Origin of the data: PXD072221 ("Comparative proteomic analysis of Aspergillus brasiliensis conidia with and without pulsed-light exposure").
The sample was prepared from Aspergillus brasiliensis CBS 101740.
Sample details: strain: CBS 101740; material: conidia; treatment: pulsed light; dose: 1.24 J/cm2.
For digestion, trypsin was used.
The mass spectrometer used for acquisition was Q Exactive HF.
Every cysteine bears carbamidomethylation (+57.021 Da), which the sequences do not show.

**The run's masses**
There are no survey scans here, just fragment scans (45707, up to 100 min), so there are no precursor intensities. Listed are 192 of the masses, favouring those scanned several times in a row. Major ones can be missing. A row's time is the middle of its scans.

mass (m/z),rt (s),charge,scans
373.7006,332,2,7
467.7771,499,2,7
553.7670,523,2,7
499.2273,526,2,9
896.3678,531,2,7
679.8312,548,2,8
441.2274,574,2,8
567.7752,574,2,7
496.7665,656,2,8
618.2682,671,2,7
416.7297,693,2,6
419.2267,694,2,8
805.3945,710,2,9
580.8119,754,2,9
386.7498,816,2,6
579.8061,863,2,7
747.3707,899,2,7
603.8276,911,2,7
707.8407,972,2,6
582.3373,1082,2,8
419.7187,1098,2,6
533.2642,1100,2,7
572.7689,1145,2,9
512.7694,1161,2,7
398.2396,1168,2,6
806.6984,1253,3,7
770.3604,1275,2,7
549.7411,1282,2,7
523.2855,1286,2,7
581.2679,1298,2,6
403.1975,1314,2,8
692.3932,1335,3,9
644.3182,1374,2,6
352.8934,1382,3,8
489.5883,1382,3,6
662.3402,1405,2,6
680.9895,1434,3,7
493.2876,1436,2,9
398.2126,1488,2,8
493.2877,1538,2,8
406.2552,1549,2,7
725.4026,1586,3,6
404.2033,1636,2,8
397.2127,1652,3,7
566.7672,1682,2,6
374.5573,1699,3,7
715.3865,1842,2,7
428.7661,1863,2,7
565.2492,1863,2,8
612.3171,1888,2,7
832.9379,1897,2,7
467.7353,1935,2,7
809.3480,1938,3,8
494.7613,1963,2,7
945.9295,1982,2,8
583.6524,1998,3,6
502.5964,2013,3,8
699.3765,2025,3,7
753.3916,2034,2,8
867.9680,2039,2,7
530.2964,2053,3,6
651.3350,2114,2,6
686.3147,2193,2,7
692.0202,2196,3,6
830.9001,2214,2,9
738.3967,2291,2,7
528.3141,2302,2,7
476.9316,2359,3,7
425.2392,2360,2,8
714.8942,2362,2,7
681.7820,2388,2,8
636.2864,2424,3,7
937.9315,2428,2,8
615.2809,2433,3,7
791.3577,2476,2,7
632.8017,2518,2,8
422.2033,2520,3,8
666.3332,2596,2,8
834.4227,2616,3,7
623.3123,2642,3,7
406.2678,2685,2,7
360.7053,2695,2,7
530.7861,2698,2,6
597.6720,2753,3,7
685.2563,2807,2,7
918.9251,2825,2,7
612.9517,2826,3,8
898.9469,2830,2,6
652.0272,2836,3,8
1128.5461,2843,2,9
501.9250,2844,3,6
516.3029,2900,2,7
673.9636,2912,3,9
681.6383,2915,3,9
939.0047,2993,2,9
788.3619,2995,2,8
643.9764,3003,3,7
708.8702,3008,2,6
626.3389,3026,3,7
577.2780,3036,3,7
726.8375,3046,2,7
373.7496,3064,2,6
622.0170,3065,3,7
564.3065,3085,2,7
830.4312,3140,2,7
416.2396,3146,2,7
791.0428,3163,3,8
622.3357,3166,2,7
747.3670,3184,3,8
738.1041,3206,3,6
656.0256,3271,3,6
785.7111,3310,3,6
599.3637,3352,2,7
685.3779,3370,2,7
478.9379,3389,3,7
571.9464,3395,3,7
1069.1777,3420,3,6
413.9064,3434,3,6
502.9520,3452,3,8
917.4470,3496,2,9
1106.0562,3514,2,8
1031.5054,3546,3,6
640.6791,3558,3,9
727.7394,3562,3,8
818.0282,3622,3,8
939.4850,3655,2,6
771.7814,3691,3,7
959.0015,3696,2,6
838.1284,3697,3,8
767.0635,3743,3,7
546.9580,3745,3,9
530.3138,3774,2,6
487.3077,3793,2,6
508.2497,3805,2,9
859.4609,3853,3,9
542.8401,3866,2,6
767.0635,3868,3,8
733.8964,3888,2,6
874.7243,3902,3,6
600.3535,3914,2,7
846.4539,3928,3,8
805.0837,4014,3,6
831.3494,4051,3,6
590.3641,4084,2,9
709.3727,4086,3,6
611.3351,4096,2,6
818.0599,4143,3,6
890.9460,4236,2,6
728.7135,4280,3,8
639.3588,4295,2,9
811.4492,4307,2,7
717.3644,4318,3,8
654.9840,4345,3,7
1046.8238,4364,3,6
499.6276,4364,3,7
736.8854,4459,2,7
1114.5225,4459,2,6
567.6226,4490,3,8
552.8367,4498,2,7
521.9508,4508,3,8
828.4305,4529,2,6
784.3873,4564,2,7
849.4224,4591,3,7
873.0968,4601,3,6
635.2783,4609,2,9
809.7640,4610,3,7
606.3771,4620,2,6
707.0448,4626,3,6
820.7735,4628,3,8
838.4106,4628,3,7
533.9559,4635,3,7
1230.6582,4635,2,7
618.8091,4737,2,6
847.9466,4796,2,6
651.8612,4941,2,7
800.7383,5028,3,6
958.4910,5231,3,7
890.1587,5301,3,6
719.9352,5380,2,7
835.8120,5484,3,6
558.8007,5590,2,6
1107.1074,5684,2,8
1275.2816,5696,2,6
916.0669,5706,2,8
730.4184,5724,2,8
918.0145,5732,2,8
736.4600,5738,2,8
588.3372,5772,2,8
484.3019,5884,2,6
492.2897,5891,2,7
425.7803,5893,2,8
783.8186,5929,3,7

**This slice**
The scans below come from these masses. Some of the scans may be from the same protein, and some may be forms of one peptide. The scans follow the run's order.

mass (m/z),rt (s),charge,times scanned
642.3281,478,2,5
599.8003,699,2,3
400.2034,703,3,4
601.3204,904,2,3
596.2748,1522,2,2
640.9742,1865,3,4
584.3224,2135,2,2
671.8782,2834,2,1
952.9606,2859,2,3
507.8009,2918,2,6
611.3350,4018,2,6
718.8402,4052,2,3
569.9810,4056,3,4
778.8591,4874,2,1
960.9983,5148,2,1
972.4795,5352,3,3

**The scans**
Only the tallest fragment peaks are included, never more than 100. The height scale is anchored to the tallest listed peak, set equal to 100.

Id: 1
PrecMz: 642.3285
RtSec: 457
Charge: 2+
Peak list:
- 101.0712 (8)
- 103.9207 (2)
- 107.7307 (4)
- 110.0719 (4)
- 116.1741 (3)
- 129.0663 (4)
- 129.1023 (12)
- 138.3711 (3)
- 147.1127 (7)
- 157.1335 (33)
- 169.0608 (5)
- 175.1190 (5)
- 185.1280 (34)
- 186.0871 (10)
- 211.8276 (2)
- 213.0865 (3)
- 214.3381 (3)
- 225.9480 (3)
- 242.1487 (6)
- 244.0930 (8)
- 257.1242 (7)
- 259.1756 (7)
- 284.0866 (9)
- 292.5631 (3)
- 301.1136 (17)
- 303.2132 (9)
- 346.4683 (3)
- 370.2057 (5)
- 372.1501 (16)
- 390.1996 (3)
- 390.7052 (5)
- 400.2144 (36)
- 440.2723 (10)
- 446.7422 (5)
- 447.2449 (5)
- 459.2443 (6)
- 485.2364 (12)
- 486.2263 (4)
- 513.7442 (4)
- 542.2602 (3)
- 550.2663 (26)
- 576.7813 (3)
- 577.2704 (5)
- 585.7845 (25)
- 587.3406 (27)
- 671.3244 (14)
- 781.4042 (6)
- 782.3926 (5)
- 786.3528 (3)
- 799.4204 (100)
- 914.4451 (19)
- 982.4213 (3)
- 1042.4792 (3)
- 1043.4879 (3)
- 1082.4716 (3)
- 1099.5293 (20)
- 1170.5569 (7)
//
Assignment: LAGQDPDFHRK
Certainty: 50%
Also possible: IAGQDPDFHRK - 50%
From: Catalase (ASPBRDRAFT_130627, A0A1L9UD77)
Annotation (first sequence): 101.0712 (Imm-Q), 110.0719 (Imm-H), 129.0663 (int(AG)), 129.1023 (y(1)-H2O), 147.1127 (y(1)), 157.1335 (a(2)), 185.1280 (b(2)), 186.0871 (int(GQ)), 213.0865 (int(DP)), 242.1487 (b(3)), 244.0930 (int(QD)), 257.1242 (int(AGQ)), 301.1136 (int(GQD)), 303.2132 (y(2)), 370.2057 (b(4)), 372.1501 (int(AGQD)), 400.2144 (y(6)^2), 440.2723 (y(3)), 485.2364 (b(5)), 550.2663 (y(9)^2), 576.7813 (y(10)-H2O^2), 577.2704 (y(10)-NH3^2), 585.7845 (y(10)^2), 587.3406 (y(4)), 781.4042 (y(6)-H2O), 782.3926 (y(6)-NH3), 799.4204 (y(6)), 914.4451 (y(7)), 1099.5293 (y(9)), 1170.5569 (y(10))

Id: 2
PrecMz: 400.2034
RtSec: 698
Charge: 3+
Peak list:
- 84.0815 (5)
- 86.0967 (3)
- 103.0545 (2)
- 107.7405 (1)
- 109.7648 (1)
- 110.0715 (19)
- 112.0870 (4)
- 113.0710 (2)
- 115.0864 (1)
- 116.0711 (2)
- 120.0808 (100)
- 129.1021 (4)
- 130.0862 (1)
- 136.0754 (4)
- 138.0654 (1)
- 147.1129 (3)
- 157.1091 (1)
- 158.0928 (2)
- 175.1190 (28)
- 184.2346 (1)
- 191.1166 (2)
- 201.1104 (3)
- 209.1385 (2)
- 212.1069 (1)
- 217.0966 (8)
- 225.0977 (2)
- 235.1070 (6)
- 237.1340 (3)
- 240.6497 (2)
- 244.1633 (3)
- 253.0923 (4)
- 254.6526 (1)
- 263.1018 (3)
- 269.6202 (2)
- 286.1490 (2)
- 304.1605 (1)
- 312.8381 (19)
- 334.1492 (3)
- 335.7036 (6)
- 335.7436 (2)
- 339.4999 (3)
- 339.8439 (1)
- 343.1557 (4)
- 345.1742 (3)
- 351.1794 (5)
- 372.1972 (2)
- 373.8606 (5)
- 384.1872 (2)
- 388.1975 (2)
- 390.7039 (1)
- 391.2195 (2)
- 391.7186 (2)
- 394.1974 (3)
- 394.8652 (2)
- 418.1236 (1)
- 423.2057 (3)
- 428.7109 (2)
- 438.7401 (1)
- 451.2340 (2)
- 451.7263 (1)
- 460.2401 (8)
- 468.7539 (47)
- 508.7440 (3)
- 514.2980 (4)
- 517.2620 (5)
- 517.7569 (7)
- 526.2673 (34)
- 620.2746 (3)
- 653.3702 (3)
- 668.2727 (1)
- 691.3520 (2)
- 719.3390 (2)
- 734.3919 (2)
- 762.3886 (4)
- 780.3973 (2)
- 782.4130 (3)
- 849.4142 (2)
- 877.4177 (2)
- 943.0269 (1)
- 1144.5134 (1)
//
Assignment: FDHERIPER
Certainty: 99%
From: Catalase (ASPBRDRAFT_130627, A0A1L9UD77)
Annotation: 86.0967 (Imm-L/I), 110.0715 (Imm-H), 112.0870 (Imm-R-NH3), 120.0808 (Imm-F), 157.1091 (y(1)-H2O), 158.0928 (y(1)-NH3), 175.1190 (y(1)), 201.1104 (y(3)^2), 225.0977 (int(DH-CO)), 235.1070 (a(2)), 253.0923 (int(DH)), 263.1018 (b(2)), 286.1490 (y(2)-H2O), 304.1605 (y(2)), 312.8381 (y(7)^3), 334.1492 (b(5)-H2O^2), 335.7036 (y(5)^2), 343.1557 (b(5)^2), 351.1794 (y(8)^3), 384.1872 (y(3)-NH3), 391.2195 (y(6)-H2O^2), 394.1974 (precursor-H2O^3), 460.2401 (y(7)-NH3^2), 468.7539 (y(7)^2), 514.2980 (y(4)), 517.2620 (y(8)-H2O^2), 517.7569 (y(8)-NH3^2), 526.2673 (y(8)^2), 653.3702 (y(5)-NH3), 668.2727 (b(5)-NH3), 782.4130 (y(6)-NH3)

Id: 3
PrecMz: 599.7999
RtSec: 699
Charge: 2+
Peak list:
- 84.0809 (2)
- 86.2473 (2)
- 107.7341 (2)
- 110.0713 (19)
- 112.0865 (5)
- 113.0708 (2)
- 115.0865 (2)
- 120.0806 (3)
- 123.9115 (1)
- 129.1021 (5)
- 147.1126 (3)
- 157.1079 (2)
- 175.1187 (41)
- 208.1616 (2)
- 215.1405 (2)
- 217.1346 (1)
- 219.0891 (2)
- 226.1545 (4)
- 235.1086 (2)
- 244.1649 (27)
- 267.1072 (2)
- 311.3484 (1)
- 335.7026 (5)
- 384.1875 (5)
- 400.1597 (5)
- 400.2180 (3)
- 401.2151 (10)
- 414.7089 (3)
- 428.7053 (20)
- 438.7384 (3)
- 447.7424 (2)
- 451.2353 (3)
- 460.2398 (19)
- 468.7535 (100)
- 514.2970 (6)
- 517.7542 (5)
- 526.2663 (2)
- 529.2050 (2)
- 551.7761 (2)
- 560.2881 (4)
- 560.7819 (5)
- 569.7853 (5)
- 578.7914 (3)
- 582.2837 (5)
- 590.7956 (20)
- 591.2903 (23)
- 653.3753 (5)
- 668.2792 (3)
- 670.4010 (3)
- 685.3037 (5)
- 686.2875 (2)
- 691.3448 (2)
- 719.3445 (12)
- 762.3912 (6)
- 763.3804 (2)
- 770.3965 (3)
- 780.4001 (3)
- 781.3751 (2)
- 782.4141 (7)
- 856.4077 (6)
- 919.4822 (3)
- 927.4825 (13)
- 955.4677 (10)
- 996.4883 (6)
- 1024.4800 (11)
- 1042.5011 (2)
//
The same neutral mass as scan 2, in a different charge state and at about the same time. Recurring here: scan 2's y(1), y(4), y(5)^2, y(7)^2 and y(8)^2.
Assignment: FDHERIPER
Certainty: 99%
From: Catalase (ASPBRDRAFT_130627, A0A1L9UD77)
Annotation: 110.0713 (Imm-H), 112.0865 (Imm-R-NH3), 120.0806 (Imm-F), 157.1079 (y(1)-H2O), 175.1187 (y(1)), 235.1086 (a(2)), 267.1072 (int(HE)), 335.7026 (y(5)^2), 384.1875 (y(3)-NH3), 400.1597 (b(3)), 401.2151 (y(3)), 460.2398 (y(7)-NH3^2), 468.7535 (y(7)^2), 514.2970 (y(4)), 517.7542 (y(8)-NH3^2), 526.2663 (y(8)^2), 529.2050 (b(4)), 590.7956 (precursor-H2O^2), 591.2903 (precursor-NH3^2), 653.3753 (y(5)-NH3), 668.2792 (b(5)-NH3), 670.4010 (y(5)), 685.3037 (b(5)), 782.4141 (y(6)-NH3), 919.4822 (y(7)-NH3), 996.4883 (a(8)), 1024.4800 (b(8))

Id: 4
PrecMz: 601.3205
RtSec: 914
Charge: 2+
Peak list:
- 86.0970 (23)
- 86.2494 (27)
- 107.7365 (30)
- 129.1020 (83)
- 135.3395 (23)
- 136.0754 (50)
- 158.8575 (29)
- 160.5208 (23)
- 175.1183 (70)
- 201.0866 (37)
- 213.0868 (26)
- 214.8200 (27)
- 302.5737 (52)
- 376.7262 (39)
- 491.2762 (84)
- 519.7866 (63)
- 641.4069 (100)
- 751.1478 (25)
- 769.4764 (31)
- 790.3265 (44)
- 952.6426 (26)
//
Assignment: no confident match

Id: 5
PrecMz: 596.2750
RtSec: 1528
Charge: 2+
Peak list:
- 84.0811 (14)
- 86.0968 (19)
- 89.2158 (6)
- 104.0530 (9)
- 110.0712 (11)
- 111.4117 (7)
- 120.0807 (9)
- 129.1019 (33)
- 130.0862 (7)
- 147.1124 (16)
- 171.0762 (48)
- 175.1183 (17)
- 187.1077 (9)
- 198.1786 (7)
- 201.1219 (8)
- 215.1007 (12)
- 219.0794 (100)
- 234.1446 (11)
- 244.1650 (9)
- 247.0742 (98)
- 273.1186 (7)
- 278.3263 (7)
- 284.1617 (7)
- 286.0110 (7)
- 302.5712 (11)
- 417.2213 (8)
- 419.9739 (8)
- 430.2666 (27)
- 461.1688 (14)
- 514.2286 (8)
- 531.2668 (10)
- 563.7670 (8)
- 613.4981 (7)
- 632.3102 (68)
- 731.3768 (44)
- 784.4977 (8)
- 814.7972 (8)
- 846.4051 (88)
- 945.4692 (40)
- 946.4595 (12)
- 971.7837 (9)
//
Assignment: DMVDVTNNQR
Certainty: 99%
From: Catalase (ASPBRDRAFT_130627, A0A1L9UD77)
Annotation: 104.0530 (Imm-M), 175.1183 (y(1)), 187.1077 (int(VD-CO)), 201.1219 (int(VT)), 215.1007 (int(VD)), 219.0794 (a(2)), 247.0742 (b(2)), 417.2213 (y(3)), 461.1688 (b(4)), 531.2668 (y(4)), 632.3102 (y(5)), 731.3768 (y(6)), 846.4051 (y(7)), 945.4692 (y(8))

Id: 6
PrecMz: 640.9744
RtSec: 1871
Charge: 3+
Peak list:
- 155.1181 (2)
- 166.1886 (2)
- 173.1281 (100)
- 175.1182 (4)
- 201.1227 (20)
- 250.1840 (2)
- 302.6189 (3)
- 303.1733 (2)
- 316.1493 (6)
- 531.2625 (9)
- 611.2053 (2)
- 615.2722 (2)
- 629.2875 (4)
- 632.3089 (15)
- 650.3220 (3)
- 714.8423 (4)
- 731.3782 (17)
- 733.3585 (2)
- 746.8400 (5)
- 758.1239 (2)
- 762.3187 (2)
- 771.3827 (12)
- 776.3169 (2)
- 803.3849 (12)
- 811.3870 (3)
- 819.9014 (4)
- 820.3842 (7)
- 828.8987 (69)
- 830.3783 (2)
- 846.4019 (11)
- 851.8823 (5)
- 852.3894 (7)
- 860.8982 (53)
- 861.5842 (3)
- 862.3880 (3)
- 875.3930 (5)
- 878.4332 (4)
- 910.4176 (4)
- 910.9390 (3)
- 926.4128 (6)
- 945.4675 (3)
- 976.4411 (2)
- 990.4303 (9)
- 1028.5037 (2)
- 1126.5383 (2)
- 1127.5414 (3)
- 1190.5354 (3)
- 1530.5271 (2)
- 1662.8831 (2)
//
Compared with scan 5, this peptide measures about 729.37 Da heavier. Shared peaks include that scan's y(1), y(4), y(5), y(6), y(7) and y(8). Shifted by that mass: scan 5's b(2) to 976.4411 (b(8) here), b(4) to 1190.5354 (b(10) here).
Assignment: TVDLERDM[Oxidation]VDVTNNQR
Certainty: 99%
From: Catalase (ASPBRDRAFT_130627, A0A1L9UD77)
Annotation: 173.1281 (a(2)), 175.1182 (y(1)), 201.1227 (b(2)), 303.1733 (y(2)), 316.1493 (b(3)), 531.2625 (y(4)), 632.3089 (y(5)), 714.8423 (y(12)-CH4SO^2), 731.3782 (y(6)), 746.8400 (y(12)^2), 771.3827 (y(13)-CH4SO^2), 803.3849 (y(13)^2), 811.3870 (b(7)-H2O), 828.8987 (y(14)-CH4SO^2), 846.4019 (y(7)), 851.8823 (y(14)-H2O^2), 852.3894 (y(14)-NH3^2), 860.8982 (y(14)^2), 945.4675 (y(8)), 976.4411 (b(8)), 1028.5037 (y(9)-CH4SO), 1126.5383 (b(10)-CH4SO), 1127.5414 (b(10)-CH4SO 13C), 1190.5354 (b(10))

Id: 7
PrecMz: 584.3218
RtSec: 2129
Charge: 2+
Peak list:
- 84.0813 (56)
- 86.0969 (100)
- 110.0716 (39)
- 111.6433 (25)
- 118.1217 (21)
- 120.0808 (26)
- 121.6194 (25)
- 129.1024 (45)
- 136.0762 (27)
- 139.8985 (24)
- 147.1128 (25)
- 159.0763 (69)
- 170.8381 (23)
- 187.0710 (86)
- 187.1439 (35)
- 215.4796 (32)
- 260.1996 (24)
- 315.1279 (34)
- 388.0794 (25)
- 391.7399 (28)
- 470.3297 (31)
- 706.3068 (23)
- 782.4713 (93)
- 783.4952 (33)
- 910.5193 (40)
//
Assignment: DAAGAPNTPILK
Certainty: 99%
From: GPR/FUN34 family protein (ASPBRDRAFT_54685, A0A1L9UMF5)
Annotation: 84.0813 (Imm-K-NH3), 86.0969 (Imm-L/I), 129.1024 (y(1)-H2O), 147.1128 (y(1)), 159.0763 (a(2)), 187.0710 (b(2)), 260.1996 (y(2)), 315.1279 (b(4)), 391.7399 (y(7)^2), 470.3297 (y(4)), 782.4713 (y(7)), 910.5193 (y(9))

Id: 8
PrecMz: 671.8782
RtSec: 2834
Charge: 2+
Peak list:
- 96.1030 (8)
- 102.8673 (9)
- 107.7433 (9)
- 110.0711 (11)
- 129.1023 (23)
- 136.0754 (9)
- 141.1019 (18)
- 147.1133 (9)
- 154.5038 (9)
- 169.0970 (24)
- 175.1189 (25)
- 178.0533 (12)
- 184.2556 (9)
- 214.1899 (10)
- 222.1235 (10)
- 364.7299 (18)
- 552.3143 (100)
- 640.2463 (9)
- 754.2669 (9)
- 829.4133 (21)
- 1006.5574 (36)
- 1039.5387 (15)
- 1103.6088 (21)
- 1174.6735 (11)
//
Assignment: APAPPANLPLPER
Certainty: 90%
From: Endoplasmic reticulum protein (ASPBRDRAFT_42081, A0A1L9ULF3)
Annotation: 141.1019 (a(2)), 169.0970 (b(2)), 175.1189 (y(1)), 222.1235 (b(3)-H2O), 552.3143 (y(10)^2), 1006.5574 (y(9)), 1103.6088 (y(10)), 1174.6735 (y(11))

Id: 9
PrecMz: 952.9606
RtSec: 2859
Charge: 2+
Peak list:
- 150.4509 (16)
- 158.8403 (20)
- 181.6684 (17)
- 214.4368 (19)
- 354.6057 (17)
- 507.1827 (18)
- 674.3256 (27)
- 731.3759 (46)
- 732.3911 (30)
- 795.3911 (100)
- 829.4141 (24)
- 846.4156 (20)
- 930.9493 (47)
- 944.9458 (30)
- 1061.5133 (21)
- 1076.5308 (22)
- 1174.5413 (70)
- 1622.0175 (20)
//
Against scan 6, this peptide measures about 15.99 Da lighter. Recurring here: that scan's y(6) and y(7). Shifted by that mass, divided by the ion's charge: that scan's b(10) to 1174.5413, y(13)^2 to 795.3911.
Assignment: TVDLERDMVDVTNNQR
Certainty: 90%
From: Catalase (ASPBRDRAFT_130627, A0A1L9UD77)
Annotation: 674.3256 (y(11)^2), 731.3759 (y(6)), 795.3911 (y(13)^2), 829.4141 (b(7)), 846.4156 (y(7)), 1076.5308 (y(9)), 1174.5413 (b(10))

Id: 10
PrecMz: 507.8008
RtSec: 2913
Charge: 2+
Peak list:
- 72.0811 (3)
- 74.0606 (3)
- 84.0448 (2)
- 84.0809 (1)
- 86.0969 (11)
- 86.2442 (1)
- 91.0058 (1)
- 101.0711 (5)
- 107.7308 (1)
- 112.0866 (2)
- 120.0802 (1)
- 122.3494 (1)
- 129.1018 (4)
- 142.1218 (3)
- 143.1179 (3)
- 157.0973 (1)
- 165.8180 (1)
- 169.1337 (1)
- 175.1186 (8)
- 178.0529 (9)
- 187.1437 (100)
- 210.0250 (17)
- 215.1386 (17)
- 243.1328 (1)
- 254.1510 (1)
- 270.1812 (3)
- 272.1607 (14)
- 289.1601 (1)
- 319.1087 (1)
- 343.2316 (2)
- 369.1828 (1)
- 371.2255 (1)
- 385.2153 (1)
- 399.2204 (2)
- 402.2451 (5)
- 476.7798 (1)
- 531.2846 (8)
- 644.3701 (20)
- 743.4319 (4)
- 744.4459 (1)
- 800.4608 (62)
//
Assignment: TIGVLELNR
Certainty: 99%
From: Catalase (ASPBRDRAFT_130627, A0A1L9UD77)
Annotation: 72.0811 (Imm-V), 74.0606 (a(1)), 84.0448 (Imm-E-H2O), 86.0969 (Imm-L/I), 112.0866 (Imm-R-NH3), 129.1018 (int(GV-CO)), 157.0973 (int(GV)), 175.1186 (y(1)), 187.1437 (a(2)), 215.1386 (b(2)), 243.1328 (int(LE)), 254.1510 (b(3)-H2O), 270.1812 (int(IGV)), 272.1607 (b(3)), 289.1601 (y(2)), 343.2316 (a(4)), 371.2255 (b(4)), 385.2153 (y(3)-NH3), 399.2204 (int(GVLE)), 402.2451 (y(3)), 531.2846 (y(4)), 644.3701 (y(5)), 743.4319 (y(6)), 800.4608 (y(7))

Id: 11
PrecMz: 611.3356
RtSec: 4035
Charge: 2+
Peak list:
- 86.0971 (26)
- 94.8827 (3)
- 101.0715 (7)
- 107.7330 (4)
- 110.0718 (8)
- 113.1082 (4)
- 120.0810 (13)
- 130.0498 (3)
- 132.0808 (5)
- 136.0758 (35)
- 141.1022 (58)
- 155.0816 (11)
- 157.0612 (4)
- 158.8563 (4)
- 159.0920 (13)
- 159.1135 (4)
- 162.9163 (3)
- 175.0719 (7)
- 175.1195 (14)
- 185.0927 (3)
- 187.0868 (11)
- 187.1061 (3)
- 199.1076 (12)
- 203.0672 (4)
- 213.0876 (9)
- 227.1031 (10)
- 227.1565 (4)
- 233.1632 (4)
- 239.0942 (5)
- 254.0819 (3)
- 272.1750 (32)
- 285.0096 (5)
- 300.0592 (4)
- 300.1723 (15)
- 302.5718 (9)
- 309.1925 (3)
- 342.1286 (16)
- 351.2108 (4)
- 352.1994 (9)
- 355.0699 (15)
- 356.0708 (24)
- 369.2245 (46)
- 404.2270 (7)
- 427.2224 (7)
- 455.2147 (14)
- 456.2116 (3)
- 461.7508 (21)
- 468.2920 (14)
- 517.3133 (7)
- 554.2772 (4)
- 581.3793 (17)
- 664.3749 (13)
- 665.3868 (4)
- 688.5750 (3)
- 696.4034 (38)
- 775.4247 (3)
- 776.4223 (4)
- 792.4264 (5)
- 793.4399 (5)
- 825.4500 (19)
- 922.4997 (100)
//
Assignment: IWPEDLVPPR
Certainty: 99%
From: Catalase (ASPBRDRAFT_130627, A0A1L9UD77)
Annotation: 86.0971 (Imm-L/I), 159.0920 (Imm-W), 175.1195 (y(1)), 199.1076 (int(PE-CO)), 227.1031 (int(PE)), 272.1750 (y(2)), 300.1723 (b(2)), 342.1286 (int(PED)), 352.1994 (y(3)-NH3), 369.2245 (y(3)), 404.2270 (y(7)-H2O^2), 455.2147 (int(PEDL)), 461.7508 (y(8)^2), 468.2920 (y(4)), 581.3793 (y(5)), 696.4034 (y(6)), 825.4500 (y(7)), 922.4997 (y(8))

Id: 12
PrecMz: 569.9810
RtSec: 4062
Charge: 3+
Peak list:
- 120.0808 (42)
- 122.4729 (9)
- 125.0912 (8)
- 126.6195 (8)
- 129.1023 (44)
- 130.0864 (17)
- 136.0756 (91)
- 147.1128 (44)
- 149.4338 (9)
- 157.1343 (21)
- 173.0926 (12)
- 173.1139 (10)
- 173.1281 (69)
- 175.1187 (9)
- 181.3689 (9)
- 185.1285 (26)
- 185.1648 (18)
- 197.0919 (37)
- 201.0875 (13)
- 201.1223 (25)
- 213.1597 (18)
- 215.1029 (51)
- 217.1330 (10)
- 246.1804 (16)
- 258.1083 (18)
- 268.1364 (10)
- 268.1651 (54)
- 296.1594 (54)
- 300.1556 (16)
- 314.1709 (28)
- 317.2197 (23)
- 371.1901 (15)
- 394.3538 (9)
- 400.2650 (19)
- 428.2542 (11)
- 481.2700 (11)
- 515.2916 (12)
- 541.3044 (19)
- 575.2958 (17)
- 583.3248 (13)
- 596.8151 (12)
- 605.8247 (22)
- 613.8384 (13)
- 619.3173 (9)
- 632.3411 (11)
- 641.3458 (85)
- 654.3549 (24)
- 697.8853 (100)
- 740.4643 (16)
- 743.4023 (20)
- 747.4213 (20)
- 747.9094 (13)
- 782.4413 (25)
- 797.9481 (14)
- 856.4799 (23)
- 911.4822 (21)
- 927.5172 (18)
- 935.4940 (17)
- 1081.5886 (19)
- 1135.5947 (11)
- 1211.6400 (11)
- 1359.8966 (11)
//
Assignment: [Acetyl]-ATVIAEGLEKAHEAVK
Certainty: 99%
From: Catalase (ASPBRDRAFT_130627, A0A1L9UD77)
Annotation: 129.1023 (y(1)-H2O), 130.0864 (y(1)-NH3), 147.1128 (y(1)), 157.1343 (int(IA-CO)), 173.0926 (int(AE-CO)), 173.1281 (int(TV-CO)), 185.1285 (int(IA)), 185.1648 (int(VI-CO)), 197.0919 (b(2)-H2O), 201.0875 (int(AE)), 201.1223 (int(TV)), 213.1597 (int(VI)), 215.1029 (b(2)), 246.1804 (y(2)), 258.1083 (int(AEG)), 296.1594 (b(3)-H2O), 300.1556 (int(EGL)), 314.1709 (b(3)), 317.2197 (y(3)), 371.1901 (int(IAEG)), 428.2542 (y(4)-H2O), 541.3044 (y(10)^2), 583.3248 (y(5)), 596.8151 (y(11)-H2O^2), 605.8247 (y(11)^2), 632.3411 (y(12)-H2O^2), 641.3458 (y(12)^2), 654.3549 (y(6)), 697.8853 (y(13)^2), 747.4213 (y(14)^2), 782.4413 (y(7)), 797.9481 (y(15)^2), 911.4822 (y(8)), 1081.5886 (y(10))

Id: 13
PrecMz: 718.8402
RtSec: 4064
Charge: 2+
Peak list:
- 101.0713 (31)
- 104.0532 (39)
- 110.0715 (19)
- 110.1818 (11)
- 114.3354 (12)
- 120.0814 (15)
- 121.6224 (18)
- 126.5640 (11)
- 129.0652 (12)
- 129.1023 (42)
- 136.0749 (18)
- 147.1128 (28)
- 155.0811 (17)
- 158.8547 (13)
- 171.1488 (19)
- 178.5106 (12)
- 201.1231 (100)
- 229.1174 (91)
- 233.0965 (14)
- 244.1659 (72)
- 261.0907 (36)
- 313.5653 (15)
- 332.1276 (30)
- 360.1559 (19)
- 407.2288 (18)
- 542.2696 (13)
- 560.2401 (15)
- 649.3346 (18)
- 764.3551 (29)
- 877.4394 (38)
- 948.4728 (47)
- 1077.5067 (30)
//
Assignment: DLMEAIDNGAYPK
Certainty: 99%
From: Catalase (ASPBRDRAFT_130627, A0A1L9UD77)
Annotation: 101.0713 (int(GA-CO)), 104.0532 (Imm-M), 129.0652 (int(GA)), 129.1023 (y(1)-H2O), 136.0749 (Imm-Y), 147.1128 (y(1)), 201.1231 (a(2)), 229.1174 (b(2)), 233.0965 (int(ME-CO)), 244.1659 (y(2)), 261.0907 (int(ME)), 332.1276 (int(MEA)), 360.1559 (b(3)), 407.2288 (y(3)), 560.2401 (b(5)), 649.3346 (y(6)), 764.3551 (y(7)), 877.4394 (y(8)), 948.4728 (y(9)), 1077.5067 (y(10))

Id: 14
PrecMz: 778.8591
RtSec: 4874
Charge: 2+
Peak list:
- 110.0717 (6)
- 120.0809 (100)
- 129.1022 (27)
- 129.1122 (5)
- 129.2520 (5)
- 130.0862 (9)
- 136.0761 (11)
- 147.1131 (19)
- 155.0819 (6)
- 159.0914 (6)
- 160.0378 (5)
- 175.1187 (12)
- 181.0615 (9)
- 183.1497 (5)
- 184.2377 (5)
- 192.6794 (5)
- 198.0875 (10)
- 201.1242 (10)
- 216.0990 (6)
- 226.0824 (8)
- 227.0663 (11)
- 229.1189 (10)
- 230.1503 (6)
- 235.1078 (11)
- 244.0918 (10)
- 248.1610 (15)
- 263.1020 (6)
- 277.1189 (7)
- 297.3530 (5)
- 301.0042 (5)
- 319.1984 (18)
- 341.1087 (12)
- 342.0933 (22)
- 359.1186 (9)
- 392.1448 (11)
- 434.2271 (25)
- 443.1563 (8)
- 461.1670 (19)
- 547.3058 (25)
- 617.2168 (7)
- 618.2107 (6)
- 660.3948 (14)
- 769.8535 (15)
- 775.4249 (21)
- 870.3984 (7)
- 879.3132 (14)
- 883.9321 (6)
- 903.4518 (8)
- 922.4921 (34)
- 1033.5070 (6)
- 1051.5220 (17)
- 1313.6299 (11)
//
Assignment: QDDFEFDILDATK
Certainty: 99%
From: Catalase (ASPBRDRAFT_130627, A0A1L9UD77)
Annotation: 120.0809 (Imm-F), 129.1022 (y(1)-H2O), 130.0862 (y(1)-NH3), 147.1131 (y(1)), 201.1242 (int(DI-CO)), 216.0990 (a(2)), 226.0824 (b(2)-H2O), 227.0663 (b(2)-NH3), 229.1189 (int(DI)), 230.1503 (y(2)-H2O), 235.1078 (int(DF-CO)), 244.0918 (b(2)), 248.1610 (y(2)), 263.1020 (int(DF)), 277.1189 (int(FE)), 319.1984 (y(3)), 341.1087 (b(3)-H2O), 342.0933 (b(3)-NH3), 359.1186 (b(3)), 392.1448 (int(DFE)), 434.2271 (y(4)), 547.3058 (y(5)), 617.2168 (b(5)-H2O), 618.2107 (b(5)-NH3), 660.3948 (y(6)), 769.8535 (precursor-H2O^2), 775.4249 (y(7)), 879.3132 (b(7)-H2O), 922.4921 (y(8)), 1033.5070 (y(9)-H2O), 1051.5220 (y(9)), 1313.6299 (y(11))

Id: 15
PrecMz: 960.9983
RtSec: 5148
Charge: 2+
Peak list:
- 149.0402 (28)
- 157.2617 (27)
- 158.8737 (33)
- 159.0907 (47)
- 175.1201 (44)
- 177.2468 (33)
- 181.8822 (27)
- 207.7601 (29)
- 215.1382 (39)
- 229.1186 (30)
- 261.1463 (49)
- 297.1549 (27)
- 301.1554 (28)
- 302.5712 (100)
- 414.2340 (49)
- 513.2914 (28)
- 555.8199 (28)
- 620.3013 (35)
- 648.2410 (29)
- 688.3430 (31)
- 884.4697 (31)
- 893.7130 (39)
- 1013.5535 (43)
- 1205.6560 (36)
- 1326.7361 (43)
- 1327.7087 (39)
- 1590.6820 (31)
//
Assignment: not identified

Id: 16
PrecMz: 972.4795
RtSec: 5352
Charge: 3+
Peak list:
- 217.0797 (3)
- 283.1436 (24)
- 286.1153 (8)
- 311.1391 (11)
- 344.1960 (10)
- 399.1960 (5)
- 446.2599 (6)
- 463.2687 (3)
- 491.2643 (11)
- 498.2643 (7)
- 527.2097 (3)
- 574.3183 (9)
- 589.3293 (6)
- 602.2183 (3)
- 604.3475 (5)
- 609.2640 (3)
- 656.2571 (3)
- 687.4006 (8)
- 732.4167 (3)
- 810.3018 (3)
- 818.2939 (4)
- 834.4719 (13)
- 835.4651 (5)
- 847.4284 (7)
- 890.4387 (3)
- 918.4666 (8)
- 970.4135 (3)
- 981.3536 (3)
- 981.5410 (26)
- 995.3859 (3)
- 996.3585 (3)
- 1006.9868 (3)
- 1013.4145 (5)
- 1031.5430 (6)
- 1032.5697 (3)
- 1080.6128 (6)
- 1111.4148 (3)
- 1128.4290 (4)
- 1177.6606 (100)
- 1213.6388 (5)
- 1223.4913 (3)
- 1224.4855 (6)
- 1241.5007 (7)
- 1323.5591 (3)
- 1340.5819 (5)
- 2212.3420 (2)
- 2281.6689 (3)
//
Assignment: FYTDEGNWDLVGNNIPVFFIQDAIK
Certainty: 99%
From: Catalase (ASPBRDRAFT_130627, A0A1L9UD77)
Annotation: 217.0797 (int(TD)), 283.1436 (a(2)), 286.1153 (int(GNN)), 311.1391 (b(2)), 344.1960 (int(PVF)), 399.1960 (int(GNNI)), 446.2599 (y(4)), 491.2643 (int(PVFF)), 527.2097 (b(4)), 574.3183 (y(5)), 589.3293 (y(10)^2), 604.3475 (int(PVFFI)), 656.2571 (b(5)), 687.4006 (y(6)), 810.3018 (b(7)-NH3), 834.4719 (y(7)), 981.5410 (y(8)), 995.3859 (b(8)-H2O), 996.3585 (b(8)-NH3), 1013.4145 (b(8)), 1080.6128 (y(9)), 1111.4148 (b(9)-NH3), 1128.4290 (b(9)), 1177.6606 (y(10)), 1223.4913 (b(10)-H2O), 1224.4855 (b(10)-NH3), 1241.5007 (b(10)), 1323.5591 (b(11)-NH3), 1340.5819 (b(11))

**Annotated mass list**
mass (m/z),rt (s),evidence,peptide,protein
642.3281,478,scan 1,LAGQDPDFHRK (I or L uncertain),Catalase (A0A1L9UD77)
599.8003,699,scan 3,FDHERIPER,Catalase (A0A1L9UD77)
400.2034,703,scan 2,FDHERIPER,Catalase (A0A1L9UD77)
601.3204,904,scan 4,unlabelled,-
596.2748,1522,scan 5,DMVDVTNNQR,Catalase (A0A1L9UD77)
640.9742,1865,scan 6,TVDLERDM[Oxidation]VDVTNNQR,Catalase (A0A1L9UD77)
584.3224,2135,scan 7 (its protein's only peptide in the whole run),DAAGAPNTPILK,GPR/FUN34 family protein (A0A1L9UMF5) (rests on one peptide)
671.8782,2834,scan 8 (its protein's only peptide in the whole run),APAPPANLPLPER,Endoplasmic reticulum protein (A0A1L9ULF3) (rests on one peptide)
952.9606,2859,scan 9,TVDLERDMVDVTNNQR,Catalase (A0A1L9UD77)
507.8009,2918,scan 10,TIGVLELNR,Catalase (A0A1L9UD77)
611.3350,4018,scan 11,IWPEDLVPPR,Catalase (A0A1L9UD77)
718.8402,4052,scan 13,DLMEAIDNGAYPK,Catalase (A0A1L9UD77)
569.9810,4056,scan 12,[Acetyl]-ATVIAEGLEKAHEAVK,Catalase (A0A1L9UD77)
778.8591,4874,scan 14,QDDFEFDILDATK,Catalase (A0A1L9UD77)
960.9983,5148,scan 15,unlabelled,-
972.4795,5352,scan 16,FYTDEGNWDLVGNNIPVFFIQDAIK,Catalase (A0A1L9UD77)

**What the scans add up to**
- Scans 1, 2, 3, 5, 6, 9, 10, 11, 12, 13, 14 and 16: 10 peptides of Catalase (ASPBRDRAFT_130627, A0A1L9UD77). These scans cover residues 2-17, 26-41, 82-90, 154-178, 275-298 and 311-342 of its 748 residues.